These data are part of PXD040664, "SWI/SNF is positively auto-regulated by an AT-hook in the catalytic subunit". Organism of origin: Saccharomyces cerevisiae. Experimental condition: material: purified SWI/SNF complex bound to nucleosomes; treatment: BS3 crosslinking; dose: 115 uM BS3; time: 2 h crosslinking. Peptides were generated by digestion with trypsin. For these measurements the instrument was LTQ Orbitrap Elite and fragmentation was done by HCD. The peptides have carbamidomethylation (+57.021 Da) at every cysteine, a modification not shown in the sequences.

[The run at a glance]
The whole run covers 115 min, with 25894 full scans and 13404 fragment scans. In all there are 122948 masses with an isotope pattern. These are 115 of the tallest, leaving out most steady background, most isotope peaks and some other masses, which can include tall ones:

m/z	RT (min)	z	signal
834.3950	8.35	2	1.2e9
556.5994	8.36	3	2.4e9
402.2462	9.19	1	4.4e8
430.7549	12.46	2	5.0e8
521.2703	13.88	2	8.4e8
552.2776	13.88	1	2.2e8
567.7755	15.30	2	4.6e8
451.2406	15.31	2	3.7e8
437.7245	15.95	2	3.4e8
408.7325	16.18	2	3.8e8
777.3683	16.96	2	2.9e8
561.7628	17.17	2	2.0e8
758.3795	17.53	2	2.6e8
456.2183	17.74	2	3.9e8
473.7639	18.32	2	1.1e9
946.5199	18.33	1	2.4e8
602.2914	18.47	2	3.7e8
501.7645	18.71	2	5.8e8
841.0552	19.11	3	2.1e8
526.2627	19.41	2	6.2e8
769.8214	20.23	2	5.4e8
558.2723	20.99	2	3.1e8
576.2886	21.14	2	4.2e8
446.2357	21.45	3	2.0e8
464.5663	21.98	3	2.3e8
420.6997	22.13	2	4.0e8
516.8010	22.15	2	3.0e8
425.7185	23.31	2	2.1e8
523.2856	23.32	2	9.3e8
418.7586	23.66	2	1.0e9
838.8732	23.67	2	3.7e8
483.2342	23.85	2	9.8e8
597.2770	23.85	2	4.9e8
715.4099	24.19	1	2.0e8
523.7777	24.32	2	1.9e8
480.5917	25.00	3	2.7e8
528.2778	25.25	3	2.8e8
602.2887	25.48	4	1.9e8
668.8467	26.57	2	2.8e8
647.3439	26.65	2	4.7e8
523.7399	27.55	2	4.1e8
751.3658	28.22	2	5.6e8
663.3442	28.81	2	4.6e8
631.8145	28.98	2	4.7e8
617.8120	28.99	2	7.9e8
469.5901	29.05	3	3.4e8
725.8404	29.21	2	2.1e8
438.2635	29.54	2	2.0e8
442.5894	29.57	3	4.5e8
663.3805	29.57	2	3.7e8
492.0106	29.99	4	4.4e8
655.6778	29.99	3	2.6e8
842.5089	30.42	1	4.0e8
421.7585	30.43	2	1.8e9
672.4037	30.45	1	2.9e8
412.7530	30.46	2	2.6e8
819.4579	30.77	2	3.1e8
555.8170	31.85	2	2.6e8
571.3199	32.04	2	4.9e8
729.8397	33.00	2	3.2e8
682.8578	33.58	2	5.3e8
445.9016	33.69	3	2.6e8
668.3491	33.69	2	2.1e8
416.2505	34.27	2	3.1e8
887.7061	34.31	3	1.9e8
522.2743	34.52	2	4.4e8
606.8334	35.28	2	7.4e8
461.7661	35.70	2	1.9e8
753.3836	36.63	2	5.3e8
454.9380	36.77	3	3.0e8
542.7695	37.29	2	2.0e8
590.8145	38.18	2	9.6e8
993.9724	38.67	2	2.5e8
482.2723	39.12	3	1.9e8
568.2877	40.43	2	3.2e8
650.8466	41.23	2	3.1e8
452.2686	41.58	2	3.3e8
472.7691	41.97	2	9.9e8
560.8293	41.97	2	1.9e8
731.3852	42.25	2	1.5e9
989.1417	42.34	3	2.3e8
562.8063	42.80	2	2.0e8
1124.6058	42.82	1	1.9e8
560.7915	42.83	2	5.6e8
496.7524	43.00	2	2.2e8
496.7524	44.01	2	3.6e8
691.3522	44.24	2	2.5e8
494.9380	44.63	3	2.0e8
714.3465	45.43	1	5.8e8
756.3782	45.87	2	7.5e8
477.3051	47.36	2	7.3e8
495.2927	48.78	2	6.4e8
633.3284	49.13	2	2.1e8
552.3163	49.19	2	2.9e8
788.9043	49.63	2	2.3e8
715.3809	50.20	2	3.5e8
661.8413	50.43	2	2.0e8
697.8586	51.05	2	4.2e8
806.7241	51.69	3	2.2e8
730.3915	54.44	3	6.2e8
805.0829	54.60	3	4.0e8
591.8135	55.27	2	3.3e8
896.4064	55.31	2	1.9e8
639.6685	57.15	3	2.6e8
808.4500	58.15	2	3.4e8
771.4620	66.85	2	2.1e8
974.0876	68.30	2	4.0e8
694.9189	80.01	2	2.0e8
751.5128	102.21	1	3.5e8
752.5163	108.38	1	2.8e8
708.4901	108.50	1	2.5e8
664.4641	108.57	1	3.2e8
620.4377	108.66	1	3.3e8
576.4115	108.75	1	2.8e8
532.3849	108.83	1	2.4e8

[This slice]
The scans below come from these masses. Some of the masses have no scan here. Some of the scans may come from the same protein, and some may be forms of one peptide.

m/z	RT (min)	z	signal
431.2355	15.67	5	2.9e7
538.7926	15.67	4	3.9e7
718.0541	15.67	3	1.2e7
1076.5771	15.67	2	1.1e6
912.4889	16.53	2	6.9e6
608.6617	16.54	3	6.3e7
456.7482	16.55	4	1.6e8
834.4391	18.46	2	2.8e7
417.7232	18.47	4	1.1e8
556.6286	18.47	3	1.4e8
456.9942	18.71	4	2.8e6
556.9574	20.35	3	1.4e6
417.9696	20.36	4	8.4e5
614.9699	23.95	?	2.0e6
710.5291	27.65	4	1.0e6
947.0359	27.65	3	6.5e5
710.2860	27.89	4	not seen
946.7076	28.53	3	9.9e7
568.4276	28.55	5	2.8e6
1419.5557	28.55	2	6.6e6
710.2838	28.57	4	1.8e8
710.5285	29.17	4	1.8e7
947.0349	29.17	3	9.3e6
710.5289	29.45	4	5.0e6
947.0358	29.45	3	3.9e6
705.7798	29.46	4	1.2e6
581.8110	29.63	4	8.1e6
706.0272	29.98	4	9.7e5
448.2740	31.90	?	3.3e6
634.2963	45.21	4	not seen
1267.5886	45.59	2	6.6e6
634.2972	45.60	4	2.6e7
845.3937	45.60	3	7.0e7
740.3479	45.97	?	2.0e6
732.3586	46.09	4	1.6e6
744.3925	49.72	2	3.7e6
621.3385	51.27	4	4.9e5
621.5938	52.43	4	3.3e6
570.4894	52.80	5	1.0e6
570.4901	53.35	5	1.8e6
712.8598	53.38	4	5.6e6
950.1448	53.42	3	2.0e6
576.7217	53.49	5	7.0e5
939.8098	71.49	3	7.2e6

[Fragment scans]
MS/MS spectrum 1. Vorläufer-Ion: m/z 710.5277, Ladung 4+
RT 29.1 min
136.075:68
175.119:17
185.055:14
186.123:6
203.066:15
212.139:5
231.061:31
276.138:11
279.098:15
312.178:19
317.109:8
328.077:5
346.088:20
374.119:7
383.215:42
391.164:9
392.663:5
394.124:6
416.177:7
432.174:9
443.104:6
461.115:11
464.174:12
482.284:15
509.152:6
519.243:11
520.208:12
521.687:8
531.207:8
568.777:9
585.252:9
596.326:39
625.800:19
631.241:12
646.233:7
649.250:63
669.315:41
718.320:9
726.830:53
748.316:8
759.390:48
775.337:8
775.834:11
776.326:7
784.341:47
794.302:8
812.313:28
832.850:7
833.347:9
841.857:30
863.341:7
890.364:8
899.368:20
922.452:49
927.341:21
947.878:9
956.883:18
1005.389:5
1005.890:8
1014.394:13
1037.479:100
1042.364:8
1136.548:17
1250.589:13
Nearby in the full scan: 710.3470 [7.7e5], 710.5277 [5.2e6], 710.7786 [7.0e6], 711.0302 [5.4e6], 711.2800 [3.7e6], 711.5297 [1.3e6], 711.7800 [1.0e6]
Assignment: M(ox)KDEEYDDDDDN(deam)SNVDYYNVAHR - confident
Source protein: Transcription regulatory protein SNF2 (SNF2, P22082)
Interpreted peaks: 136.075: immonium Y, 175.119: y1, 185.055: N(deam)S-H2O internal, 203.066: N(deam)S internal, 212.139: b2-CH4SO, 231.061: DD internal, 276.138: b2, 279.098: YD internal, 312.178: y2, 317.109: N(deam)SN internal, 346.088: DDD internal, 374.119: DEE internal, 383.215: y3, 391.164: b3, 394.124: YDD internal, 416.177: N(deam)SNV internal, 461.115: DDDD internal, 464.174: b7²⁺, 482.284: y4, 509.152: YDDD internal, 519.243: y8²⁺, 520.208: b4, 521.687: b8²⁺, 568.777: y9²⁺, 585.252: b5-CH4SO, 596.326: y5, 625.800: y10²⁺, 631.241: b5-H2O, 649.250: b5, 669.315: y11²⁺, 718.320: y12-NH3²⁺, 726.830: y12²⁺, 748.316: b6-CH4SO, 759.390: y6, 775.337: y13-H2O²⁺, 775.834: y13-NH3²⁺, 784.341: y13²⁺, 794.302: b6-H2O, 812.313: b6, 832.850: y14-H2O²⁺, 833.347: y14-NH3²⁺, 841.857: y14²⁺, 863.341: b7-CH4SO, 890.364: y15-H2O²⁺, 899.368: y15²⁺, 922.452: y7, 927.341: b7, 947.878: y16-H2O²⁺, 956.883: y16²⁺, 1005.389: y17-H2O²⁺, 1005.890: y17-NH3²⁺, 1014.394: y17²⁺, 1037.479: y8, 1042.364: b8, 1136.548: y9, 1250.589: y10

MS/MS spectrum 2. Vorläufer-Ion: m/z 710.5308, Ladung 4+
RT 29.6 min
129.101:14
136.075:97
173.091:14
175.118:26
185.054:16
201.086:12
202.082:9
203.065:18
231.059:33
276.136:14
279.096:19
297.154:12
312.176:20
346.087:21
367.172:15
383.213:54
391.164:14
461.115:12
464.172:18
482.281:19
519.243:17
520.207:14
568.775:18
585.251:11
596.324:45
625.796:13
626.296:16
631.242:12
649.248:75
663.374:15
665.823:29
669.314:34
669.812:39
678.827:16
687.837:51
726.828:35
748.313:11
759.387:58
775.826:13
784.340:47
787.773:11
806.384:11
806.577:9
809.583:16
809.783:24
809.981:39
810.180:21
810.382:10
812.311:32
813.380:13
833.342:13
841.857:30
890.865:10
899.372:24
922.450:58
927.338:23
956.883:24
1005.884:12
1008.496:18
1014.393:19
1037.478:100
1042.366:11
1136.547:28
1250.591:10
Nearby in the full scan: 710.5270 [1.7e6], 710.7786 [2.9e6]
The same precursor as scan 1. The peaks in common include scan 1's y10²⁺, y11²⁺, y12²⁺, y13²⁺, y14²⁺, y15²⁺, y16²⁺ and y17²⁺.
Assignment: M(ox)KDEEYDDDDDN(deam)SNVDYYNVAHR - fairly confident
Source protein: Transcription regulatory protein SNF2 (SNF2, P22082)
Interpreted peaks: 136.075: immonium Y, 175.118: y1, 185.054: N(deam)S-H2O internal, 202.082: SN internal, 203.065: N(deam)S internal, 231.059: DD internal, 276.136: b2, 279.096: YD internal, 312.176: y2, 346.087: DDD internal, 383.213: y3, 391.164: b3, 461.115: DDDD internal, 464.172: b7²⁺, 482.281: y4, 519.243: y8²⁺, 520.207: b4, 568.775: y9²⁺, 585.251: b5-CH4SO, 596.324: y5, 625.796: y10²⁺, 626.296: y10²⁺+i, 631.242: b5-H2O, 649.248: b5, 669.314: y11²⁺, 669.812: y11²⁺+i, 726.828: y12²⁺, 748.313: b6-CH4SO, 759.387: y6, 775.826: y13-NH3²⁺, 784.340: y13²⁺, 812.311: b6, 833.342: y14-NH3²⁺, 841.857: y14²⁺, 899.372: y15²⁺, 922.450: y7, 927.338: b7, 956.883: y16²⁺, 1005.884: y17-NH3²⁺, 1014.393: y17²⁺, 1037.478: y8, 1042.366: b8, 1136.547: y9, 1250.591: y10

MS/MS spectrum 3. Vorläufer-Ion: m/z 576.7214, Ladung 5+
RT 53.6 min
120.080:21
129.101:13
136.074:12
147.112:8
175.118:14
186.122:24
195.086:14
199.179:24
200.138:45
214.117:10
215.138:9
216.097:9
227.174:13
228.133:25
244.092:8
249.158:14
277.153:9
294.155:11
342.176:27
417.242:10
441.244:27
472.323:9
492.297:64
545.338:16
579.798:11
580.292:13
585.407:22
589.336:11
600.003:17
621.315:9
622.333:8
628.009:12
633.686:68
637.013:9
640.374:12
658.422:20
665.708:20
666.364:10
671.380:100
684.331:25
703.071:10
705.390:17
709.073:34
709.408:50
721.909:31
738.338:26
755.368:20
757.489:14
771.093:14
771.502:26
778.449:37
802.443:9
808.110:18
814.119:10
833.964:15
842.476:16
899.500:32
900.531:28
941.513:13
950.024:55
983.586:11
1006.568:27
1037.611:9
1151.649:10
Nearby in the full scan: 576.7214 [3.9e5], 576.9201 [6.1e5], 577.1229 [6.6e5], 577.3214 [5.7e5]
Assignment: NINVQDALLTNQLYKNHELLKLER - confident
Source protein: Transcription regulatory protein SNF2 (SNF2, P22082)
Interpreted peaks: 136.074: immonium Y, 175.118: y1, 186.122: NV-CO internal, 199.179: LL-CO internal, 200.138: a2, 214.117: NV internal, 215.138: LT internal, 216.097: TN internal, 227.174: LL internal, 228.133: b2, 244.092: QD internal, 249.158: LY-CO internal, 277.153: LY internal, 342.176: b3, 417.242: y3, 441.244: b4, 545.338: y4, 600.003: y14³⁺, 633.686: y15³⁺, 640.374: y10²⁺, 658.422: y5, 671.380: y16³⁺, 684.331: b6, 709.073: y17³⁺, 709.408: y17³⁺+i, 721.909: y11²⁺, 738.338: b7-NH3, 755.368: b7, 771.093: y19³⁺, 771.502: y6, 778.449: y12²⁺, 833.964: y13-NH3²⁺, 842.476: y13²⁺, 899.500: y14²⁺, 941.513: y15-NH3²⁺, 950.024: y15²⁺, 1006.568: y16²⁺, 1037.611: y8, 1151.649: y9

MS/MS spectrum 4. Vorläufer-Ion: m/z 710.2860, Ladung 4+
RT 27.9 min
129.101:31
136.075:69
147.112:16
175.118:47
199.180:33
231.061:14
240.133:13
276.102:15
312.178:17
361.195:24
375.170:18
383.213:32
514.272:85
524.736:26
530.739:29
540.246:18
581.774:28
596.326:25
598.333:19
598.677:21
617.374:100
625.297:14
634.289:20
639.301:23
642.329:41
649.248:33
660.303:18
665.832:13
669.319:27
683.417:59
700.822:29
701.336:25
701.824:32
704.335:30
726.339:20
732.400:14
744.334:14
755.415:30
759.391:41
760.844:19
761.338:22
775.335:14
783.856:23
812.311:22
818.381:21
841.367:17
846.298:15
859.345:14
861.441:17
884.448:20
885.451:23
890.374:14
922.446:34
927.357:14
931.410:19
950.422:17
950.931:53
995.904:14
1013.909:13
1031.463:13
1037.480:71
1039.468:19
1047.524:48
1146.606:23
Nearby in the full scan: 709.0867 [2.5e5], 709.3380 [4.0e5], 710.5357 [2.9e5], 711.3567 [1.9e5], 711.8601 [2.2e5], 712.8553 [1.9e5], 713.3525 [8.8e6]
Against scan 1, this peptide measures about 0.97 Da lighter. The peaks in common include scan 1's y1, y2, y3, y5, y6, y7, y8 and y11²⁺. Moved by the same mass, divided by the ion's charge: scan 1's y12²⁺ to 726.339, y13²⁺ to 783.856, y14²⁺ to 841.367, y17²⁺ to 1013.909.
Assignment: M(ox)KDEEYDDDDDNSNVDYYNVAHR - confident
Source protein: Transcription regulatory protein SNF2 (SNF2, P22082)
Interpreted peaks: 136.075: immonium Y, 175.118: y1, 312.178: y2, 383.213: y3, 540.246: YYNV internal, 596.326: y5, 649.248: b5, 660.303: y11-H2O²⁺, 669.319: y11²⁺, 726.339: y12²⁺, 759.391: y6, 775.335: y13-NH3²⁺, 783.856: y13²⁺, 812.311: b6, 841.367: y14²⁺, 890.374: y15-NH3²⁺, 922.446: y7, 927.357: b7, 1013.909: y17²⁺, 1037.480: y8

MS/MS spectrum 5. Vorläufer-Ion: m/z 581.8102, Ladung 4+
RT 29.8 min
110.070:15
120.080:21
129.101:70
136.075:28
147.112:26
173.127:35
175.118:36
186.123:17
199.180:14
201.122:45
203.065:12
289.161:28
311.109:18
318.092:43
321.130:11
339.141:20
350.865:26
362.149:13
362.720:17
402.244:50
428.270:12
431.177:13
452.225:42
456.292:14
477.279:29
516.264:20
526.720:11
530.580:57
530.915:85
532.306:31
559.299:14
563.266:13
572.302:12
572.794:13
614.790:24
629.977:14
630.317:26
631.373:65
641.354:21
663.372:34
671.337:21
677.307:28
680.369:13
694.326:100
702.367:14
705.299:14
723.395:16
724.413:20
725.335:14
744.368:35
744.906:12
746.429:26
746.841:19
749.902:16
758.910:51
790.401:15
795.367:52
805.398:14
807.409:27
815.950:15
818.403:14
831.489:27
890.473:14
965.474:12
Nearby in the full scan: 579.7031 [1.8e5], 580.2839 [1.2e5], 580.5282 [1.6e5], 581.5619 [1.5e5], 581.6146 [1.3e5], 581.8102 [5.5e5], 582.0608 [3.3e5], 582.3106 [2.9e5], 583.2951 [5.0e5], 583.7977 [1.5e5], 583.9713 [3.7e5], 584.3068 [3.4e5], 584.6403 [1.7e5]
Assignment: TEAVAR(me)LKSM(ox)NKSAINQYNR - tentative; or TEAVARLK(me)SM(ox)NKSAINQYNR - doubtful; or TEAVARLKSM(ox)NK(me)SAINQYNR - doubtful
Source protein: Transcription regulatory protein SNF2 (SNF2, P22082)
Interpreted peaks for the first candidate: 136.075: immonium Y, 175.118: y1, 289.161: y2, 452.225: y3, 477.279: b9-NH3²⁺, 559.299: b10²⁺, 680.369: b12²⁺, 694.326: y5, 807.409: y6, 815.950: b15²⁺, 965.474: y8

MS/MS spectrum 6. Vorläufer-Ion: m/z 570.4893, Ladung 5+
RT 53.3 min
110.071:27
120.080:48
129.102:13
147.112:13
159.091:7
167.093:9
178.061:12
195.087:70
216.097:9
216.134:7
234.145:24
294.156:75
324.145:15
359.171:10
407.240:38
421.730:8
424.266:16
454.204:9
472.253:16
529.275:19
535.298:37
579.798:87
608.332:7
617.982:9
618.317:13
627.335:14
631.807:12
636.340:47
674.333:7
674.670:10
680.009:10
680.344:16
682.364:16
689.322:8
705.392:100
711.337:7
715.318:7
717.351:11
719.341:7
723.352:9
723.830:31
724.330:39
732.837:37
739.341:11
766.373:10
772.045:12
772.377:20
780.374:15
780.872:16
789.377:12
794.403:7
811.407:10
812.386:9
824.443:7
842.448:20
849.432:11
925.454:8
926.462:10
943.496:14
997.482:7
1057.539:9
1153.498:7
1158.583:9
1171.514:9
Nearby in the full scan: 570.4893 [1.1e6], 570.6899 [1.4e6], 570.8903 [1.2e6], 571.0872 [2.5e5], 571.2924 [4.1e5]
Assignment: GHVLQFEWHQN(deam)SLLTNTHPNFLSK - fairly confident; or GHVLQFEWHQ(deam)NSLLTNTHPNFLSK - doubtful
Source protein: Transcription regulatory protein SNF2 (SNF2, P22082)
Interpreted peaks for the first candidate: 110.071: immonium H, 120.080: immonium F, 129.102: y1-H2O, 147.112: y1, 159.091: immonium W, 167.093: a2, 195.087: b2, 216.097: TN internal, 216.134: y2-H2O, 234.145: y2, 294.156: b3, 324.145: WH internal, 359.171: PNF internal, 407.240: b4, 421.730: y7²⁺, 454.204: TNTH internal, 472.253: y8²⁺, 529.275: y9²⁺, 535.298: b5, 579.798: y10²⁺, 617.982: y16³⁺, 618.317: y16³⁺+i, 627.335: y11-H2O²⁺, 631.807: b10²⁺, 636.340: y11²⁺, 680.009: y17³⁺, 680.344: y17³⁺+i, 682.364: b6, 689.322: b11²⁺, 705.392: y6, 723.830: b12-H2O²⁺, 724.330: b12-H2O²⁺+i, 732.837: b12²⁺, 772.045: y19³⁺, 772.377: y19³⁺+i, 780.374: b13-H2O²⁺, 780.872: b13-H2O²⁺+i, 789.377: b13²⁺, 811.407: b7, 824.443: y7-H2O, 842.448: y7, 849.432: y15-NH3²⁺, 926.462: y16²⁺, 943.496: y8, 997.482: b8, 1057.539: y9, 1158.583: y10

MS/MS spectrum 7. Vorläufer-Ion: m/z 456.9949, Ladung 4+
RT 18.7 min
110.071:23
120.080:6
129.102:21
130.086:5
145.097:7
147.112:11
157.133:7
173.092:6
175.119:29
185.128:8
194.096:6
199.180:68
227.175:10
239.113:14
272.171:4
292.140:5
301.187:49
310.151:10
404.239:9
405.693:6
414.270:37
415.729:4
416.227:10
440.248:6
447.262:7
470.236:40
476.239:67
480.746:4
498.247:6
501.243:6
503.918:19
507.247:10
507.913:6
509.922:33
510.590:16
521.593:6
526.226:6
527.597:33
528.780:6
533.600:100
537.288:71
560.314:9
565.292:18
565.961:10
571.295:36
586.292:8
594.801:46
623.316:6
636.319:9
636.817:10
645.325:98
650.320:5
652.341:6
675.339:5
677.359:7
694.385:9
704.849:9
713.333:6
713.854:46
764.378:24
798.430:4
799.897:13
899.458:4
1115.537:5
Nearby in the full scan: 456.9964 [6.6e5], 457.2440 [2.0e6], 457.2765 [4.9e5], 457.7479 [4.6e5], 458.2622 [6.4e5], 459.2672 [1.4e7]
Assignment: LIATHTN(deam)LERDEQKR - confident
Source protein: Transcription regulatory protein SNF2 (SNF2, P22082)
Interpreted peaks: 110.071: immonium H, 145.097: AT-CO internal, 157.133: IA-CO internal, 173.092: AT internal, 175.119: y1, 185.128: IA internal, 199.180: a2, 227.175: b2, 239.113: TH internal, 292.140: ATH-H2O internal, 310.151: ATH internal, 416.227: y6²⁺, 476.239: y11³⁺, 480.746: y7²⁺, 509.922: y12³⁺, 528.780: y8-NH3²⁺, 533.600: y13³⁺, 537.288: y8²⁺, 560.314: y4, 571.295: y14³⁺, 586.292: y9-NH3²⁺, 594.801: y9²⁺, 636.319: y10-H2O²⁺, 636.817: y10-NH3²⁺, 645.325: y10²⁺, 675.339: y5, 704.849: y11-H2O²⁺, 713.854: y11²⁺, 764.378: y12²⁺, 799.897: y13²⁺

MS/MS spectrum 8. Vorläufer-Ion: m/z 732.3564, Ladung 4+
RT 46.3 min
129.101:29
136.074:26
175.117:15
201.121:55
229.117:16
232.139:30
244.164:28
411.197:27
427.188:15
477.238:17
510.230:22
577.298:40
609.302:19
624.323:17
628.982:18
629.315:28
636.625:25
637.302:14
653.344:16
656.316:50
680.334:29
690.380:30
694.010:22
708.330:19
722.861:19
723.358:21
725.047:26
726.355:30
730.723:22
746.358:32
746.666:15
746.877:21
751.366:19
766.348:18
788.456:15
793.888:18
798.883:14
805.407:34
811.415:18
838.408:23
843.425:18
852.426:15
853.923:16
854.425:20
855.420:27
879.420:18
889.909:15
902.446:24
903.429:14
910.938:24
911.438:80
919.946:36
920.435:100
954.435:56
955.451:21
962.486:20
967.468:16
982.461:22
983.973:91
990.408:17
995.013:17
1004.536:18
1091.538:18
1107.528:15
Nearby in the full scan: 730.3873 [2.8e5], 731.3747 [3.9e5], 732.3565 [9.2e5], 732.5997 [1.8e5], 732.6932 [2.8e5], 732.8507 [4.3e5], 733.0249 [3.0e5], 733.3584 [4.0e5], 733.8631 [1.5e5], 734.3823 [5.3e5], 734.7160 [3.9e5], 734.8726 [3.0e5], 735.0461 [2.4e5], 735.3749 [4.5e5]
Assignment: YTKEM(ox)IDSHIKEASEEVDDLSM(ox)VPK - fairly confident
Source protein: Transcription regulatory protein SNF2 (SNF2, P22082)
Interpreted peaks: 129.101: y1-H2O, 136.074: immonium Y, 244.164: y2, 577.298: y5, 636.625: b16³⁺, 690.380: y6, 746.358: b12²⁺, 805.407: y7, 889.909: b15²⁺, 903.429: y16²⁺, 920.435: y8, 954.435: b16²⁺

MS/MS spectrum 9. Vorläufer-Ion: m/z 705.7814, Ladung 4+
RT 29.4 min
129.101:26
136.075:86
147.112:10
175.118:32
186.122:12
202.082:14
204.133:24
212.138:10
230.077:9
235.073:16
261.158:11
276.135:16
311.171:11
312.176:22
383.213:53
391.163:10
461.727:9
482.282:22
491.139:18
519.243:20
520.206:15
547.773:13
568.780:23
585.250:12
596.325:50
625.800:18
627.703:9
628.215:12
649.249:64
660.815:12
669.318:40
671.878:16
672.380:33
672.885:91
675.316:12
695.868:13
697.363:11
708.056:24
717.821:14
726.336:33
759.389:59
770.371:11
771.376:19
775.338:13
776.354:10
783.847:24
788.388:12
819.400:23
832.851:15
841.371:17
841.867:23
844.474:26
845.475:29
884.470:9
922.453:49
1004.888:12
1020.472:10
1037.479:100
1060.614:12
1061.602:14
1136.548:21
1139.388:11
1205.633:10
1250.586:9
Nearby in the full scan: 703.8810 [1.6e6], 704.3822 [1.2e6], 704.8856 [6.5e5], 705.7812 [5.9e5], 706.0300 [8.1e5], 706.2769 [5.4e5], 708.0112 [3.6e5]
Assignment: M(ox)KDEEYD(-h2o)DDDDNSNVDYYNVAHR - doubtful; or M(ox)KDEEYDD(-h2o)DDDNSNVDYYNVAHR - doubtful; or M(ox)KDEEYDDD(-h2o)DDNSNVDYYNVAHR - doubtful
Source protein: Transcription regulatory protein SNF2 (SNF2, P22082)
Interpreted peaks for the first candidate: 136.075: immonium Y, 175.118: y1, 202.082: NS internal, 212.138: b2-CH4SO, 230.077: DN internal, 276.135: b2, 312.176: y2, 383.213: y3, 391.163: b3, 461.727: y7²⁺, 482.282: y4, 491.139: YD(-h2o)DD internal, 519.243: y8²⁺, 520.206: b4, 568.780: y9²⁺, 585.250: b5-CH4SO, 596.325: y5, 625.800: y10²⁺, 627.703: b10²⁺, 649.249: b5, 669.318: y11²⁺, 717.821: y12-NH3²⁺, 726.336: y12²⁺, 759.389: y6, 775.338: y13-NH3²⁺, 783.847: y13²⁺, 832.851: y14-NH3²⁺, 841.371: y14²⁺, 841.867: y14²⁺+i, 922.453: y7, 1004.888: y17²⁺, 1037.479: y8, 1136.548: y9, 1139.388: b9, 1250.586: y10

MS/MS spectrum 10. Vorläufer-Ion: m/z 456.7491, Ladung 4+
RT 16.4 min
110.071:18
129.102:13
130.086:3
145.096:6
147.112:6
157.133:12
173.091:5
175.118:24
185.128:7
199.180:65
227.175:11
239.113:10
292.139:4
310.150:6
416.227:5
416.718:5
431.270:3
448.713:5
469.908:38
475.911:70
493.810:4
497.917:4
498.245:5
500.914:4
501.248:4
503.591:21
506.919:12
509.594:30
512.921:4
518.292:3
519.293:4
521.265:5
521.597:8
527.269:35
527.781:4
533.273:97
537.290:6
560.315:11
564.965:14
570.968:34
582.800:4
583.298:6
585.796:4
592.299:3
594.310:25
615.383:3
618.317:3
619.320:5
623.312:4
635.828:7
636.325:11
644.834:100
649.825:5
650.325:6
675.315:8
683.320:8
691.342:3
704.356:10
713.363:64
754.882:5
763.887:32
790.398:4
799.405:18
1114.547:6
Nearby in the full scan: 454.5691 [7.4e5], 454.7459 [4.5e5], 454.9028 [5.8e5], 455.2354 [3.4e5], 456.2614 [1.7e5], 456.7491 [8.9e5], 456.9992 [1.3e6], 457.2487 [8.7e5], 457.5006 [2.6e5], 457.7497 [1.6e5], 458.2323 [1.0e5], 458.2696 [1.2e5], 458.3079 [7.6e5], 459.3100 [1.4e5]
Against scan 7, this peptide measures about 0.98 Da lighter. Shared peaks include that scan's b2, y1, y4, y6²⁺ and y8²⁺. Shifted by that mass, divided by the ion's charge: scan 7's y9²⁺ to 594.310, y10²⁺ to 644.834, y11²⁺ to 713.363, y11³⁺ to 475.911, y12²⁺ to 763.887.
Assignment: LIATHTNLERDEQKR - confident
Source protein: Transcription regulatory protein SNF2 (SNF2, P22082)
Interpreted peaks: 110.071: immonium H, 145.096: AT-CO internal, 157.133: IA-CO internal, 173.091: AT internal, 175.118: y1, 185.128: IA internal, 199.180: a2, 227.175: b2, 239.113: TH internal, 292.139: ATH-H2O internal, 310.150: ATH internal, 416.227: y6²⁺, 431.270: y3, 475.911: y11³⁺, 509.594: y12³⁺, 533.273: y13³⁺, 537.290: y8²⁺, 560.315: y4, 570.968: y14³⁺, 585.796: y9-NH3²⁺, 594.310: y9²⁺, 635.828: y10-H2O²⁺, 636.325: y10-NH3²⁺, 644.834: y10²⁺, 704.356: y11-H2O²⁺, 713.363: y11²⁺, 754.882: y12-H2O²⁺, 763.887: y12²⁺, 790.398: y13-H2O²⁺, 799.405: y13²⁺

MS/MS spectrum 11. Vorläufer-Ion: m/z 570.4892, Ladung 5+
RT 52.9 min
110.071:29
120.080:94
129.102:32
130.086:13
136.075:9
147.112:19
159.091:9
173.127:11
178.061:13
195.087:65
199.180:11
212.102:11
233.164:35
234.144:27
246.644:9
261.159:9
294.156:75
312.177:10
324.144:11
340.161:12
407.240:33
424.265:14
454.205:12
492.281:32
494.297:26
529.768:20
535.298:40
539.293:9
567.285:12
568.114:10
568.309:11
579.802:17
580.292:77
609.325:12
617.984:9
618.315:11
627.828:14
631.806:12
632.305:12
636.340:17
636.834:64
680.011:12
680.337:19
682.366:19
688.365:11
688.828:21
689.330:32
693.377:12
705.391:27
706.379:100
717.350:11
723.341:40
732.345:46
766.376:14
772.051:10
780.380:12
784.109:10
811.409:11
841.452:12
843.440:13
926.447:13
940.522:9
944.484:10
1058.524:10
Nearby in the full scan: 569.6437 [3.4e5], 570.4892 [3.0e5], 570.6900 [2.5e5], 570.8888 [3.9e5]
The same precursor as scan 6 and at about the same time. A modification may sit on another residue here, which would move the fragments between the two sites. The peaks in common include scan 6's b6, b7, b10²⁺, y1, y2, y16³⁺, y17³⁺ and y19³⁺.
Assignment: GHVLQFEWHQNSLLTNTHPN(deam)FLSK - confident
Source protein: Transcription regulatory protein SNF2 (SNF2, P22082)
Interpreted peaks: 110.071: immonium H, 120.080: immonium F, 129.102: y1-H2O, 130.086: y1-NH3, 147.112: y1, 159.091: immonium W, 195.087: b2, 233.164: FL-CO internal, 234.144: y2, 261.159: FL internal, 294.156: b3, 324.144: WH internal, 407.240: b4, 454.205: TNTH internal, 494.297: y4, 529.768: y9²⁺, 535.298: b5, 580.292: y10²⁺, 609.325: y5, 617.984: y16³⁺, 618.315: y16³⁺+i, 627.828: y11-H2O²⁺, 631.806: b10²⁺, 632.305: b10²⁺+i, 636.834: y11²⁺, 680.011: y17³⁺, 682.366: b6, 688.365: y6-H2O, 688.828: b11²⁺, 689.330: b11²⁺+i, 693.377: y12²⁺, 706.379: y6, 723.341: b12-H2O²⁺, 732.345: b12²⁺, 772.051: y19³⁺, 780.380: b13-NH3²⁺, 811.409: b7, 843.440: y7, 944.484: y8, 1058.524: y9

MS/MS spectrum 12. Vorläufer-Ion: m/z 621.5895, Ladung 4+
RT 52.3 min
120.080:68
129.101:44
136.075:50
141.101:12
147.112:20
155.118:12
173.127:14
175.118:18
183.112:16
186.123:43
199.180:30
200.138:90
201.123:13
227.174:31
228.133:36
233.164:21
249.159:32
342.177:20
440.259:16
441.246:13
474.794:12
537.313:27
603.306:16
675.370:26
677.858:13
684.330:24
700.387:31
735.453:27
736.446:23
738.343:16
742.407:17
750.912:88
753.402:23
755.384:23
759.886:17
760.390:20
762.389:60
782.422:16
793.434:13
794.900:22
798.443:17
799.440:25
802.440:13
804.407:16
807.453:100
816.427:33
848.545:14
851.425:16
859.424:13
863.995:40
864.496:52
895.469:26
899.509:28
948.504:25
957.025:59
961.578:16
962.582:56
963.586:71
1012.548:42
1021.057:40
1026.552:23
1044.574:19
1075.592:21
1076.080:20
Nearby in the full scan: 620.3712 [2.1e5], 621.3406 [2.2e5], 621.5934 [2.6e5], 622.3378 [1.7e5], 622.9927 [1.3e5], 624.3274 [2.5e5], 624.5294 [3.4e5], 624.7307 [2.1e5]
Assignment: NINVQDALLTNQLYKNHELLK isolated at M+2 - confident
Source protein: Transcription regulatory protein SNF2 (SNF2, P22082)
Interpreted peaks: 129.101: y1-H2O, 136.075: immonium Y, 147.112: y1, 199.180: LL-CO internal, 200.138: a2, 227.174: LL internal, 228.133: b2, 342.177: b3, 441.246: b4, 684.330: b6, 700.387: y11²⁺, 738.343: b7-NH3, 750.912: y12²⁺, 798.443: y13-H2O²⁺, 807.453: y13²⁺, 851.425: b8-NH3, 863.995: y14²⁺, 864.496: y7-NH3, 899.509: y15²⁺, 957.025: y16²⁺, 1012.548: y17-NH3²⁺, 1021.057: y17²⁺, 1044.574: y8

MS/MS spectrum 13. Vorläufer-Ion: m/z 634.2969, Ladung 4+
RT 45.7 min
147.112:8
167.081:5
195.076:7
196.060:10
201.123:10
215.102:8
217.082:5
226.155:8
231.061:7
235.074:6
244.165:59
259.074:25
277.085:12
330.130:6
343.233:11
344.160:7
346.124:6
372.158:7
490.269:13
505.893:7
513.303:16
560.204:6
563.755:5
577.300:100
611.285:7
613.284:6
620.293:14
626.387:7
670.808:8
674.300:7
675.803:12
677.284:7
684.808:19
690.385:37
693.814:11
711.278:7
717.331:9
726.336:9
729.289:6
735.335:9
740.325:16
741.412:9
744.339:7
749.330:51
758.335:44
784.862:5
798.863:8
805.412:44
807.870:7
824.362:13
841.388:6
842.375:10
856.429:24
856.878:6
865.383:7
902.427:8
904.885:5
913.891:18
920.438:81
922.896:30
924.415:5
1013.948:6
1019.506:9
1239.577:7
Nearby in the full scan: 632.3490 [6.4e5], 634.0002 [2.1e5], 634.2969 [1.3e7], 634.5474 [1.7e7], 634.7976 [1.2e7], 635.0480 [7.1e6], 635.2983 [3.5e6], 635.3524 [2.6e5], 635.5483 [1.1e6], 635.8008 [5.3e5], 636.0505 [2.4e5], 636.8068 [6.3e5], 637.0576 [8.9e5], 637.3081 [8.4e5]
Relative to scan 8, the neutral mass is about 392.24 Da lighter. Recurring here: scan 8's y2, y5, y6, y7 and y8.
Assignment: EM(ox)IDSHIKEASEEVDDLSM(ox)VPK - confident
Source protein: Transcription regulatory protein SNF2 (SNF2, P22082)
Interpreted peaks: 147.112: y1, 201.123: LS internal, 215.102: VD internal, 217.082: SE internal, 226.155: y2-H2O, 231.061: DD internal, 235.074: SM(ox) internal, 244.165: y2, 259.074: b2-H2O, 277.085: b2, 330.130: VDD internal, 343.233: y3, 346.124: SEE internal, 372.158: b3-H2O, 490.269: y4, 505.893: b13³⁺, 513.303: y5-CH4SO, 577.300: y5, 620.293: b11-H2O²⁺, 626.387: y6-CH4SO, 674.300: y12-NH3²⁺, 684.808: b12-H2O²⁺, 690.385: y6, 693.814: b12²⁺, 711.278: b6-H2O, 729.289: b6, 741.412: y7-CH4SO, 749.330: b13-H2O²⁺, 758.335: b13²⁺, 798.863: b14-H2O²⁺, 805.412: y7, 807.870: b14²⁺, 824.362: b7-H2O, 842.375: b7, 865.383: b15²⁺, 902.427: y8-H2O, 913.891: b16-H2O²⁺, 920.438: y8, 922.896: b16²⁺, 1013.948: b18-H2O²⁺, 1019.506: y9, 1239.577: b11-H2O

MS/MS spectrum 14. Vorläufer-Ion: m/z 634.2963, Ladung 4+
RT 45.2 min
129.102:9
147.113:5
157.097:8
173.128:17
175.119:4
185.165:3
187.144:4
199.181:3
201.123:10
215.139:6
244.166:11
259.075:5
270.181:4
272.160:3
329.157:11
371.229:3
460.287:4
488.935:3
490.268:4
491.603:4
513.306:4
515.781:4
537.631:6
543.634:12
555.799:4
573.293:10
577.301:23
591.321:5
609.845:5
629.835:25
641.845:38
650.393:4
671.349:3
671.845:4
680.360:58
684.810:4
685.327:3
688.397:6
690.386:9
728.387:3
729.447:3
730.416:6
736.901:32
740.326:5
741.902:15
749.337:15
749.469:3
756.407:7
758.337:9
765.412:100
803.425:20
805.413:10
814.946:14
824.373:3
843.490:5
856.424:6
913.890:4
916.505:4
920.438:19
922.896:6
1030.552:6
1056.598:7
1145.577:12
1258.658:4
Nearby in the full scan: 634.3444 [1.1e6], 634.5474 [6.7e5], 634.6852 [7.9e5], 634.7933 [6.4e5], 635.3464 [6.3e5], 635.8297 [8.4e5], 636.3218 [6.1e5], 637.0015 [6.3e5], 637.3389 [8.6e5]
Same precursor as scan 13. Shared peaks include scan 13's b16²⁺, y1, y2, y4, y5, y6, y7 and y8.
Assignment: EM(ox)IDSHIKEASEEVDDLSM(ox)VPK - fairly confident
Source protein: Transcription regulatory protein SNF2 (SNF2, P22082)
Interpreted peaks: 129.102: y1-H2O, 147.113: y1, 244.166: y2, 259.075: b2-H2O, 490.268: y4, 513.306: y5-CH4SO, 577.301: y5, 684.810: b12-H2O²⁺, 690.386: y6, 749.337: b13-H2O²⁺, 758.337: b13²⁺, 805.413: y7, 913.890: b16-H2O²⁺, 920.438: y8, 922.896: b16²⁺

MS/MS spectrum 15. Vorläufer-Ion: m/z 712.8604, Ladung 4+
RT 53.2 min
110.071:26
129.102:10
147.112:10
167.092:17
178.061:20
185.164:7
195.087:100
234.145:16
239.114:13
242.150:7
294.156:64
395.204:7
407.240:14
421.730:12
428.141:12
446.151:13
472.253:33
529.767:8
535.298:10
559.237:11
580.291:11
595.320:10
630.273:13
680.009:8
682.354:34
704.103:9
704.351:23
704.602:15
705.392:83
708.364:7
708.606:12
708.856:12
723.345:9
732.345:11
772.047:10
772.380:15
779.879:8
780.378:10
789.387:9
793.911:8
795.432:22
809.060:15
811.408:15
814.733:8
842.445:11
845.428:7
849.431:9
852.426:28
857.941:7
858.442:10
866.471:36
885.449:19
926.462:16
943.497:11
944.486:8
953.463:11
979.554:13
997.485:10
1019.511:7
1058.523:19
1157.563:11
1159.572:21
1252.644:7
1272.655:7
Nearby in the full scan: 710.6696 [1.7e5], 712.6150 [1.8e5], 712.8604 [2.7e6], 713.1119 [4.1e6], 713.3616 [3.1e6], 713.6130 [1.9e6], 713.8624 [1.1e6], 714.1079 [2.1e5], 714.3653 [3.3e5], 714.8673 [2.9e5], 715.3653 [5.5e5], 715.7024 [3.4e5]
Same neutral mass as scan 6, at another charge and at about the same time. A modification may sit on another residue here, which would move the fragments between the two sites. Recurring here: scan 6's y6, y7, y7²⁺, y8, y8²⁺, y16²⁺, y17³⁺ and y19³⁺.
Assignment: GHVLQFEWHQNSLLTN(deam)THPNFLSK - confident
Source protein: Transcription regulatory protein SNF2 (SNF2, P22082)
Interpreted peaks: 110.071: immonium H, 129.102: y1-H2O, 147.112: y1, 167.092: a2, 195.087: b2, 234.145: y2, 239.114: TH internal, 242.150: LQ internal, 294.156: b3, 407.240: b4, 421.730: y7²⁺, 472.253: y8²⁺, 529.767: y9²⁺, 535.298: b5, 580.291: y10²⁺, 680.009: y17³⁺, 705.392: y6, 708.606: p-NH3⁴⁺, 708.856: p-NH3⁴⁺+i, 723.345: b12-H2O²⁺, 732.345: b12²⁺, 772.047: y19³⁺, 772.380: y19³⁺+i, 779.879: b13-H2O²⁺, 780.378: b13-NH3²⁺, 793.911: y14²⁺, 811.408: b7, 814.733: y20³⁺, 842.445: y7, 845.428: b14²⁺, 849.431: y15-NH3²⁺, 852.426: y21³⁺, 857.941: y15²⁺, 858.442: y15²⁺+i, 885.449: y22³⁺, 926.462: y16²⁺, 943.497: y8, 953.463: b16²⁺, 997.485: b8, 1019.511: y17²⁺, 1058.523: y9, 1157.563: y19²⁺, 1159.572: y10, 1272.655: y11

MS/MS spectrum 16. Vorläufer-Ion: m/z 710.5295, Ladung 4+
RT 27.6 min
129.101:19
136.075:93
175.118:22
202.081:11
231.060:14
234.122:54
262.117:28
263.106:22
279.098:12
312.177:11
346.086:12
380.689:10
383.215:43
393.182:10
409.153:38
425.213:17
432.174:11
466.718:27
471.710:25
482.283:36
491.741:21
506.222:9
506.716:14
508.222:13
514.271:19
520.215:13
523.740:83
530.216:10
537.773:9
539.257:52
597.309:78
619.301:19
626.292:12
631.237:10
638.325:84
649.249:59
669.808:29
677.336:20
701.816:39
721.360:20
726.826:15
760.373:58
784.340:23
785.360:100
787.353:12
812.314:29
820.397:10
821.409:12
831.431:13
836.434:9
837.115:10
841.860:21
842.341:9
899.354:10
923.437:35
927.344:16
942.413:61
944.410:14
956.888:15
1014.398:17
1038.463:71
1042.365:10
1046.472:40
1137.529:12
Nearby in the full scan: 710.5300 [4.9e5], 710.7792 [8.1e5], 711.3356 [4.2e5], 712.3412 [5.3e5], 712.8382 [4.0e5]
Same precursor as scan 2, but 2 min earlier. A modification may sit on another residue here, which would move the fragments between the two sites. The peaks in common include scan 2's y2, y3, y4, y12²⁺, y13²⁺, y14²⁺, y16²⁺ and y17²⁺.
Assignment: M(ox)KDEEYDDDDDNSNVDYYN(deam)VAHR - confident
Source protein: Transcription regulatory protein SNF2 (SNF2, P22082)
Interpreted peaks: 136.075: immonium Y, 175.118: y1, 202.081: NS internal, 231.060: DD internal, 279.098: YD internal, 312.177: y2, 346.086: DDD internal, 380.689: y6²⁺, 383.215: y3, 482.283: y4, 597.309: y5, 626.292: y10²⁺, 631.237: b5-H2O, 649.249: b5, 669.808: y11²⁺, 726.826: y12²⁺, 760.373: y6, 784.340: y13²⁺, 812.314: b6, 841.860: y14²⁺, 923.437: y7, 927.344: b7, 956.888: y16²⁺, 1014.398: y17²⁺, 1038.463: y8, 1042.365: b8, 1137.529: y9

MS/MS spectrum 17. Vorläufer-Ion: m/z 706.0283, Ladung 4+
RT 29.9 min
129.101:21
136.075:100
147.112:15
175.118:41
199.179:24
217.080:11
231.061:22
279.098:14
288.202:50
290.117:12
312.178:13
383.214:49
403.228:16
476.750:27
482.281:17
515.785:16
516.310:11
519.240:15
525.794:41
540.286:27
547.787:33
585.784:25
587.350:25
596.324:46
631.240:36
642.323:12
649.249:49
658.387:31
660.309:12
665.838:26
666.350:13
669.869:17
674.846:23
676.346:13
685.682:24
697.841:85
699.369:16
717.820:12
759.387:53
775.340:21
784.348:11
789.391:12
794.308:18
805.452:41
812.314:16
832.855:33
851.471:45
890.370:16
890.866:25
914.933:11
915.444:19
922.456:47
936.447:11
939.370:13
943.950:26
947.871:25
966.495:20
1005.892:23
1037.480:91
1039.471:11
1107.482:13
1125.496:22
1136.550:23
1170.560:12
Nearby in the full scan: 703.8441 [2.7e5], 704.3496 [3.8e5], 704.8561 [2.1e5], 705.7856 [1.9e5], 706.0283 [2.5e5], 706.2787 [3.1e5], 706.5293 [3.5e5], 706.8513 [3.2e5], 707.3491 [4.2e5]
Assignment: M(ox)KDEEYDDDDDNSN(-nh3)VDYYNVAHR - doubtful; or M(ox)KDEEYDDDDDN(-nh3)SNVDYYNVAHR - doubtful
Source protein: Transcription regulatory protein SNF2 (SNF2, P22082), if the peptide is right
Interpreted peaks for the first candidate: 136.075: immonium Y, 175.118: y1, 231.061: DD internal, 279.098: YD internal, 312.178: y2, 383.214: y3, 482.281: y4, 519.240: y8²⁺, 596.324: y5, 631.240: b5-H2O, 649.249: b5, 717.820: y12²⁺, 759.387: y6, 775.340: y13²⁺, 794.308: b6-H2O, 812.314: b6, 832.855: y14²⁺, 890.370: y15²⁺, 890.866: y15²⁺+i, 922.456: y7, 939.370: y16-NH3²⁺, 947.871: y16²⁺, 1037.480: y8, 1136.550: y9

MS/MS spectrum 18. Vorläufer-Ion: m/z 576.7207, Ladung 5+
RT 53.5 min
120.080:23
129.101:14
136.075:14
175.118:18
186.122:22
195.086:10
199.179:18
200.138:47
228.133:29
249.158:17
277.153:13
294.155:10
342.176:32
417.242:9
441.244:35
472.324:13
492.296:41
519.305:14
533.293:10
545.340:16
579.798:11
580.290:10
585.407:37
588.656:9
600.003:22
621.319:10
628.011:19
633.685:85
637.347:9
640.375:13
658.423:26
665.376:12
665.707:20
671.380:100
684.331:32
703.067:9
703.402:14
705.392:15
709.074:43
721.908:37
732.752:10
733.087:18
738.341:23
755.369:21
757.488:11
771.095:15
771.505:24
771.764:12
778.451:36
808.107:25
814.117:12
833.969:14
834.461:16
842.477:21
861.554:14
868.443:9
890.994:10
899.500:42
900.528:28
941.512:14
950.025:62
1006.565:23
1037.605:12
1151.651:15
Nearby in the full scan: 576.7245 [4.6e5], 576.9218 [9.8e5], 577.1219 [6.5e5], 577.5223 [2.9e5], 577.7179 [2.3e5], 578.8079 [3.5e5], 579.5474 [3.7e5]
The same precursor as scan 3 and at about the same time. Recurring here: that scan's y14²⁺, y14³⁺, y15²⁺, y15³⁺, y16²⁺, y16³⁺, y17³⁺ and y19³⁺.
Assignment: NINVQDALLTNQLYKNHELLKLER - confident
Source protein: Transcription regulatory protein SNF2 (SNF2, P22082)
Interpreted peaks: 136.075: immonium Y, 175.118: y1, 200.138: a2, 228.133: b2, 249.158: LY-CO internal, 277.153: LY internal, 342.176: b3, 417.242: y3, 441.244: b4, 519.305: y8²⁺, 545.340: y4, 600.003: y14³⁺, 633.685: y15³⁺, 640.375: y10²⁺, 658.423: y5, 671.380: y16³⁺, 684.331: b6, 709.074: y17³⁺, 721.908: y11²⁺, 732.752: y18³⁺, 733.087: y18³⁺+i, 738.341: b7-NH3, 755.369: b7, 771.095: y19³⁺, 771.505: y6, 778.451: y12²⁺, 833.969: y13-NH3²⁺, 842.477: y13²⁺, 868.443: b8, 890.994: y14-NH3²⁺, 899.500: y14²⁺, 941.512: y15-NH3²⁺, 950.025: y15²⁺, 1006.565: y16²⁺, 1037.605: y8, 1151.651: y9

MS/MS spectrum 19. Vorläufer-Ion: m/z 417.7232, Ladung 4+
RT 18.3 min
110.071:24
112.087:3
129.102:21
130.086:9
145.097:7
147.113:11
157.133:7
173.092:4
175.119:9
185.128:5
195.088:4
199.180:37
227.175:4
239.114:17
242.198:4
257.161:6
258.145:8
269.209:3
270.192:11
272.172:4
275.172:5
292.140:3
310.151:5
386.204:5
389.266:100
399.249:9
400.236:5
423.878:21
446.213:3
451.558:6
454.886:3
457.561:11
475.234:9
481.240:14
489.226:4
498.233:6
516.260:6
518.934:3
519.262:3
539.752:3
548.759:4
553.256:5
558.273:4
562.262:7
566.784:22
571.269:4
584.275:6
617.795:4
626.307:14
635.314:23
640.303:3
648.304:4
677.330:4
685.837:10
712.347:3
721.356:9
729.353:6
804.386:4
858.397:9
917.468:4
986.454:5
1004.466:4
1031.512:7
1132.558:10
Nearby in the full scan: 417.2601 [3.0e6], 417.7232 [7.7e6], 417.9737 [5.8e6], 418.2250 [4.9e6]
Against scan 10, this peptide measures about 156.10 Da lighter. Recurring here: that scan's b2. Shifted by that mass, divided by the ion's charge: scan 10's y3 to 275.172 (y2 here), y9²⁺ to 516.260 (y8²⁺ here), y10²⁺ to 566.784 (y9²⁺ here), y11²⁺ to 635.314 (y10²⁺ here), y11³⁺ to 423.878 (y10³⁺ here).
Assignment: LIATHTNLERDEQK - confident
Source protein: Transcription regulatory protein SNF2 (SNF2, P22082)
Interpreted peaks: 110.071: immonium H, 112.087: immonium R-NH3, 129.102: y1-H2O, 130.086: y1-NH3, 145.097: AT-CO internal, 147.113: y1, 157.133: IA-CO internal, 173.092: AT internal, 185.128: IA internal, 199.180: a2, 227.175: b2, 239.114: TH internal, 257.161: y2-H2O, 258.145: y2-NH3, 275.172: y2, 292.140: ATH-H2O internal, 310.151: ATH internal, 386.204: y3-H2O, 423.878: y10³⁺, 457.561: y11³⁺, 481.240: y12³⁺, 516.260: y8²⁺, 518.934: y13³⁺, 558.273: y9-NH3²⁺, 566.784: y9²⁺, 626.307: y10-H2O²⁺, 635.314: y10²⁺, 677.330: y11-NH3²⁺, 685.837: y11²⁺, 712.347: y12-H2O²⁺, 721.356: y12²⁺, 804.386: y6, 917.468: y7, 1031.512: y8, 1132.558: y9

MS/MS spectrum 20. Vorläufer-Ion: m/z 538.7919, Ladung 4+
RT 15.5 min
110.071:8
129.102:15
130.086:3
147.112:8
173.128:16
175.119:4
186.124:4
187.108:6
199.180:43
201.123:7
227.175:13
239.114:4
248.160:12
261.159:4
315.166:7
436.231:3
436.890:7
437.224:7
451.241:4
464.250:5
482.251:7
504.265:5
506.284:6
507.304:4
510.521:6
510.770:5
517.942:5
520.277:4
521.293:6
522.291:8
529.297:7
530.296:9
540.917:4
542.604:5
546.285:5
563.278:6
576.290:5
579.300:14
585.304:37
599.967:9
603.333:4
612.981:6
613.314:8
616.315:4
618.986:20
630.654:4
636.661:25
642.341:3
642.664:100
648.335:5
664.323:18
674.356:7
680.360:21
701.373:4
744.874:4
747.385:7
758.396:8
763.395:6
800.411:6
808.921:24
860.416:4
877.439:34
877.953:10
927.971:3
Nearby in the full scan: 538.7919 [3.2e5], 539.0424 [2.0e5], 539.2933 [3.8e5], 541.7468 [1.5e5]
Compared with scan 10, the neutral mass is about 328.17 Da heavier. Shared peaks include scan 10's b2. Moved by the same mass, divided by the ion's charge: that scan's y8²⁺ to 701.373 (y11²⁺ here), y9²⁺ to 758.396 (y12²⁺ here), y10²⁺ to 808.921 (y13²⁺ here), y11²⁺ to 877.439 (y14²⁺ here), y11³⁺ to 585.304 (y14³⁺ here).
Assignment: LIATHTNLERDEQKRAEK - fairly confident
Source protein: Transcription regulatory protein SNF2 (SNF2, P22082)
Interpreted peaks: 110.071: immonium H, 129.102: y1-H2O, 130.086: y1-NH3, 147.112: y1, 199.180: a2, 227.175: b2, 239.114: TH internal, 436.231: y7-NH3²⁺, 482.251: y16⁴⁺, 510.521: y17⁴⁺, 510.770: y17⁴⁺+i, 585.304: y14³⁺, 618.986: y15³⁺, 642.664: y16³⁺, 680.360: y17³⁺, 701.373: y11²⁺, 758.396: y12²⁺, 800.411: y13-NH3²⁺, 808.921: y13²⁺, 877.439: y14²⁺, 927.971: y15²⁺

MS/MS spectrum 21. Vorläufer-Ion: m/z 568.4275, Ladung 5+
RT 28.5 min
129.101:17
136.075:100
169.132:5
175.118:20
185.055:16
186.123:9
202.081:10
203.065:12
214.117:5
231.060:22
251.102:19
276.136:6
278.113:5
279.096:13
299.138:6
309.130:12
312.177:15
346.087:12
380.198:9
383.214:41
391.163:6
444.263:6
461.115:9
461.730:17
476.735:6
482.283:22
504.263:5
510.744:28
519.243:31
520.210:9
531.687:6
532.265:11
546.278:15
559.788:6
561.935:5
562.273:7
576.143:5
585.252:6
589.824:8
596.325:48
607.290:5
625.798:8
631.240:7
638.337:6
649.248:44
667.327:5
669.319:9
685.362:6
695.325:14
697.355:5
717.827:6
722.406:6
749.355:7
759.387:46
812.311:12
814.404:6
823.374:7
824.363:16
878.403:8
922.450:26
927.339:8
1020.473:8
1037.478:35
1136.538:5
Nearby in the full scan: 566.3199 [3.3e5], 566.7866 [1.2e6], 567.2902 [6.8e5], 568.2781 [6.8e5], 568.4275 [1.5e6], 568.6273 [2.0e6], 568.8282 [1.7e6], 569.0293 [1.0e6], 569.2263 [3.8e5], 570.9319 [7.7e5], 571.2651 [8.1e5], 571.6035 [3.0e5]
Same neutral mass as scan 4, in a different charge state. Recurring here: that scan's y1, y2, y3, y5, y6, y7, y8 and y11²⁺.
Assignment: M(ox)KDEEYDDDDDNSNVDYYNVAHR - confident
Source protein: Transcription regulatory protein SNF2 (SNF2, P22082)
Interpreted peaks: 136.075: immonium Y, 175.118: y1, 186.123: NV-CO internal, 202.081: NS internal, 203.065: DD-CO internal, 214.117: NV internal, 231.060: DD internal, 251.102: YD-CO internal, 276.136: b2, 278.113: YN internal, 279.096: YD internal, 312.177: y2, 346.087: DDD internal, 380.198: y6²⁺, 383.214: y3, 391.163: b3, 461.115: DDDD internal, 461.730: y7²⁺, 482.283: y4, 519.243: y8²⁺, 520.210: b4, 585.252: b5-CH4SO, 596.325: y5, 625.798: y10²⁺, 631.240: b5-H2O, 649.248: b5, 669.319: y11²⁺, 717.827: y12-NH3²⁺, 759.387: y6, 812.311: b6, 922.450: y7, 927.339: b7, 1037.478: y8, 1136.538: y9

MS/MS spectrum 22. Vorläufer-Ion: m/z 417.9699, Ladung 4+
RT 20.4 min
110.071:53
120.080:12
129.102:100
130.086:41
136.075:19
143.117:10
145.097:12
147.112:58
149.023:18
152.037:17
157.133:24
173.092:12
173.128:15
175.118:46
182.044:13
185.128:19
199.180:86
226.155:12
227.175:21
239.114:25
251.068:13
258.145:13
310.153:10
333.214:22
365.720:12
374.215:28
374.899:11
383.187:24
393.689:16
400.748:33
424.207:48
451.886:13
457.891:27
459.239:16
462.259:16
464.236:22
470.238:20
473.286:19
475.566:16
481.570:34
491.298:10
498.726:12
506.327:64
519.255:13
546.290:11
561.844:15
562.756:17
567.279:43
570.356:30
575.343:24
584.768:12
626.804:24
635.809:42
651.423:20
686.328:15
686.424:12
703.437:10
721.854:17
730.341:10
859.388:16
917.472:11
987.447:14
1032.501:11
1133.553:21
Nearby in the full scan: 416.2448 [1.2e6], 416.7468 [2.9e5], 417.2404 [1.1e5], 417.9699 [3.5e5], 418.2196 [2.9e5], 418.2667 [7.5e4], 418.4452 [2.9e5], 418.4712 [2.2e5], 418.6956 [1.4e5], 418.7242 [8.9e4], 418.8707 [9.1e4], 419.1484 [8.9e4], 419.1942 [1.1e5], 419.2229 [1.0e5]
Compared with scan 19, this peptide measures about 0.99 Da heavier. Recurring here: scan 19's b2, y1 and y7. Moved by the same mass, divided by the ion's charge: scan 19's y8 to 1032.501, y9 to 1133.553, y9²⁺ to 567.279, y10²⁺ to 635.809, y10³⁺ to 424.207.
Assignment: LIATHTN(deam)LERDEQK - confident
Source protein: Transcription regulatory protein SNF2 (SNF2, P22082)
Interpreted peaks: 110.071: immonium H, 129.102: y1-H2O, 130.086: y1-NH3, 145.097: AT-CO internal, 147.112: y1, 157.133: IA-CO internal, 173.092: AT internal, 185.128: IA internal, 199.180: a2, 227.175: b2, 239.114: TH internal, 258.145: y2-NH3, 310.153: ATH internal, 393.689: y6-H2O²⁺, 424.207: y10³⁺, 457.891: y11³⁺, 459.239: y7²⁺, 481.570: y12³⁺, 567.279: y9²⁺, 626.804: y10-H2O²⁺, 635.809: y10²⁺, 686.328: y11²⁺, 721.854: y12²⁺, 917.472: y7, 1032.501: y8, 1133.553: y9

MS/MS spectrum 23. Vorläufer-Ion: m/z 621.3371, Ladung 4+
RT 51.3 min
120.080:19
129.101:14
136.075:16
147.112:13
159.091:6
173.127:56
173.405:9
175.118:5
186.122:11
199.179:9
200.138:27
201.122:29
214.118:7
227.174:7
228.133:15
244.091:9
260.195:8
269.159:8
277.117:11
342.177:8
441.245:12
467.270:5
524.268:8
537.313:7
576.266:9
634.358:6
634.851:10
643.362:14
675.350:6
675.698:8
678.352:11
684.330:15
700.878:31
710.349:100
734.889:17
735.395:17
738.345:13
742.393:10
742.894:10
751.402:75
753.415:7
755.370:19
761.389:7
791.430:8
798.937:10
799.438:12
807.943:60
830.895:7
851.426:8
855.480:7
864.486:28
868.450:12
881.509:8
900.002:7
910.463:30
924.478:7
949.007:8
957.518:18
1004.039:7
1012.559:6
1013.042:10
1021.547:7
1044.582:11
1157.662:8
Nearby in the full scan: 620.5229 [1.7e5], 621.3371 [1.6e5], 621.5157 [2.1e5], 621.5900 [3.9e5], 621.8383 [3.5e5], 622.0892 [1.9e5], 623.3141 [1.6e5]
Against scan 18, this peptide measures about 397.25 Da lighter. Recurring here: scan 18's b2, b3, b4, b6, b7 and b8. Shifted by that mass, divided by the ion's charge: that scan's y14²⁺ to 700.878 (y11²⁺ here), y15²⁺ to 751.402 (y12²⁺ here), y16²⁺ to 807.943 (y13²⁺ here).
Assignment: NINVQDALLTN(deam)QLYKNHELLK - fairly confident; or NINVQDALLTNQ(deam)LYKNHELLK - doubtful
Source protein: Transcription regulatory protein SNF2 (SNF2, P22082)
Interpreted peaks for the first candidate: 129.101: y1-H2O, 136.075: immonium Y, 147.112: y1, 186.122: NV-CO internal, 199.179: LL-CO internal, 200.138: a2, 214.118: NV internal, 227.174: LL internal, 228.133: b2, 244.091: QD internal, 260.195: y2, 342.177: b3, 441.245: b4, 634.358: y10-H2O²⁺, 634.851: y10-NH3²⁺, 643.362: y10²⁺, 684.330: b6, 700.878: y11²⁺, 738.345: b7-NH3, 742.393: y12-H2O²⁺, 742.894: y12-NH3²⁺, 751.402: y12²⁺, 753.415: y6, 755.370: b7, 798.937: y13-H2O²⁺, 799.438: y13-NH3²⁺, 807.943: y13²⁺, 851.426: b8-NH3, 855.480: y14-H2O²⁺, 864.486: y14²⁺, 868.450: b8, 881.509: y7, 900.002: y15²⁺, 949.007: y16-NH3²⁺, 957.518: y16²⁺, 1013.042: y17-NH3²⁺, 1021.547: y17²⁺, 1044.582: y8, 1157.662: y9

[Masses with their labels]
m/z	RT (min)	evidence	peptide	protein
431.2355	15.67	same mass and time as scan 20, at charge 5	LIATHTNLERDEQKRAEK	SNF2
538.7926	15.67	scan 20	LIATHTNLERDEQKRAEK	SNF2
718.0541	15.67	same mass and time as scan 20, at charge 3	LIATHTNLERDEQKRAEK	SNF2
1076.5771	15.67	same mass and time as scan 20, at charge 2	LIATHTNLERDEQKRAEK	SNF2
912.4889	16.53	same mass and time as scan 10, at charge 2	LIATHTNLERDEQKR	SNF2
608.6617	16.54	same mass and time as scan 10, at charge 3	LIATHTNLERDEQKR	SNF2
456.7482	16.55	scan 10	LIATHTNLERDEQKR	SNF2
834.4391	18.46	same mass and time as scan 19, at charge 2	LIATHTNLERDEQK	SNF2
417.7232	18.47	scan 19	LIATHTNLERDEQK	SNF2
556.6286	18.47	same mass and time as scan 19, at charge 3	LIATHTNLERDEQK	SNF2
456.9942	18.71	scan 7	LIATHTN(deam)LERDEQKR	SNF2
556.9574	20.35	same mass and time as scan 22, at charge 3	LIATHTN(deam)LERDEQK	SNF2
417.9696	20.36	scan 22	LIATHTN(deam)LERDEQK	SNF2
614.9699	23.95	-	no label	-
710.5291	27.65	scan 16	M(ox)KDEEYDDDDDNSNVDYYN(deam)VAHR	SNF2
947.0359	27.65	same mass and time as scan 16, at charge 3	M(ox)KDEEYDDDDDNSNVDYYN(deam)VAHR	SNF2
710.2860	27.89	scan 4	M(ox)KDEEYDDDDDNSNVDYYNVAHR	SNF2
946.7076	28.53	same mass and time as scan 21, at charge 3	M(ox)KDEEYDDDDDNSNVDYYNVAHR	SNF2
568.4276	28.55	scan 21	M(ox)KDEEYDDDDDNSNVDYYNVAHR	SNF2
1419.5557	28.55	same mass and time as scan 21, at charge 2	M(ox)KDEEYDDDDDNSNVDYYNVAHR	SNF2
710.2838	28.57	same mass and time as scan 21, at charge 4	M(ox)KDEEYDDDDDNSNVDYYNVAHR	SNF2
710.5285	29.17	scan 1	M(ox)KDEEYDDDDDN(deam)SNVDYYNVAHR	SNF2
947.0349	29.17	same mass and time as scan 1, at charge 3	M(ox)KDEEYDDDDDN(deam)SNVDYYNVAHR	SNF2
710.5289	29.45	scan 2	M(ox)KDEEYDDDDDN(deam)SNVDYYNVAHR	SNF2
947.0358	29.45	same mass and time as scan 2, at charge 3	M(ox)KDEEYDDDDDN(deam)SNVDYYNVAHR	SNF2
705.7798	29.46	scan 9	M(ox)KDEEYD(-h2o)DDDDNSNVDYYNVAHR (site uncertain)	SNF2
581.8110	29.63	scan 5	TEAVAR(me)LKSM(ox)NKSAINQYNR (site uncertain)	SNF2
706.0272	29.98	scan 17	M(ox)KDEEYDDDDDNSN(-nh3)VDYYNVAHR (only a guess)	SNF2, if the peptide is right
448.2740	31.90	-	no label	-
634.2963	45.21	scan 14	EM(ox)IDSHIKEASEEVDDLSM(ox)VPK	SNF2
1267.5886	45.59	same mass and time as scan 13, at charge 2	EM(ox)IDSHIKEASEEVDDLSM(ox)VPK	SNF2
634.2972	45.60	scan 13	EM(ox)IDSHIKEASEEVDDLSM(ox)VPK	SNF2
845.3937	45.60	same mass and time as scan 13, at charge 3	EM(ox)IDSHIKEASEEVDDLSM(ox)VPK	SNF2
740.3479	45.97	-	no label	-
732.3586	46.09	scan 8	YTKEM(ox)IDSHIKEASEEVDDLSM(ox)VPK	SNF2
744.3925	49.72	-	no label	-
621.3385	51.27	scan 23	NINVQDALLTN(deam)QLYKNHELLK (site uncertain)	SNF2
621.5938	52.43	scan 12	NINVQDALLTNQLYKNHELLK isolated at M+2	SNF2
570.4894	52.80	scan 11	GHVLQFEWHQNSLLTNTHPN(deam)FLSK	SNF2
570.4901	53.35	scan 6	GHVLQFEWHQN(deam)SLLTNTHPNFLSK (site uncertain)	SNF2
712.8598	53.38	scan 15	GHVLQFEWHQNSLLTN(deam)THPNFLSK	SNF2
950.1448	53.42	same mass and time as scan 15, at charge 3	GHVLQFEWHQNSLLTN(deam)THPNFLSK	SNF2
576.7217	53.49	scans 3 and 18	NINVQDALLTNQLYKNHELLKLER	SNF2
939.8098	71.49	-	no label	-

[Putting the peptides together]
- Scans 1, 2, 3, 4, 5, 6, 7, 8, 9, 10, 11, 12, 13, 14, 15, 16, 18, 19, 20, 21, 22 and 23: 10 peptides of Transcription regulatory protein SNF2 (SNF2, P22082). These scans cover residues 547-570, 573-596, 599-618, 633-650 and 703-750 of its 1703 residues. Scan 17 may belong here too.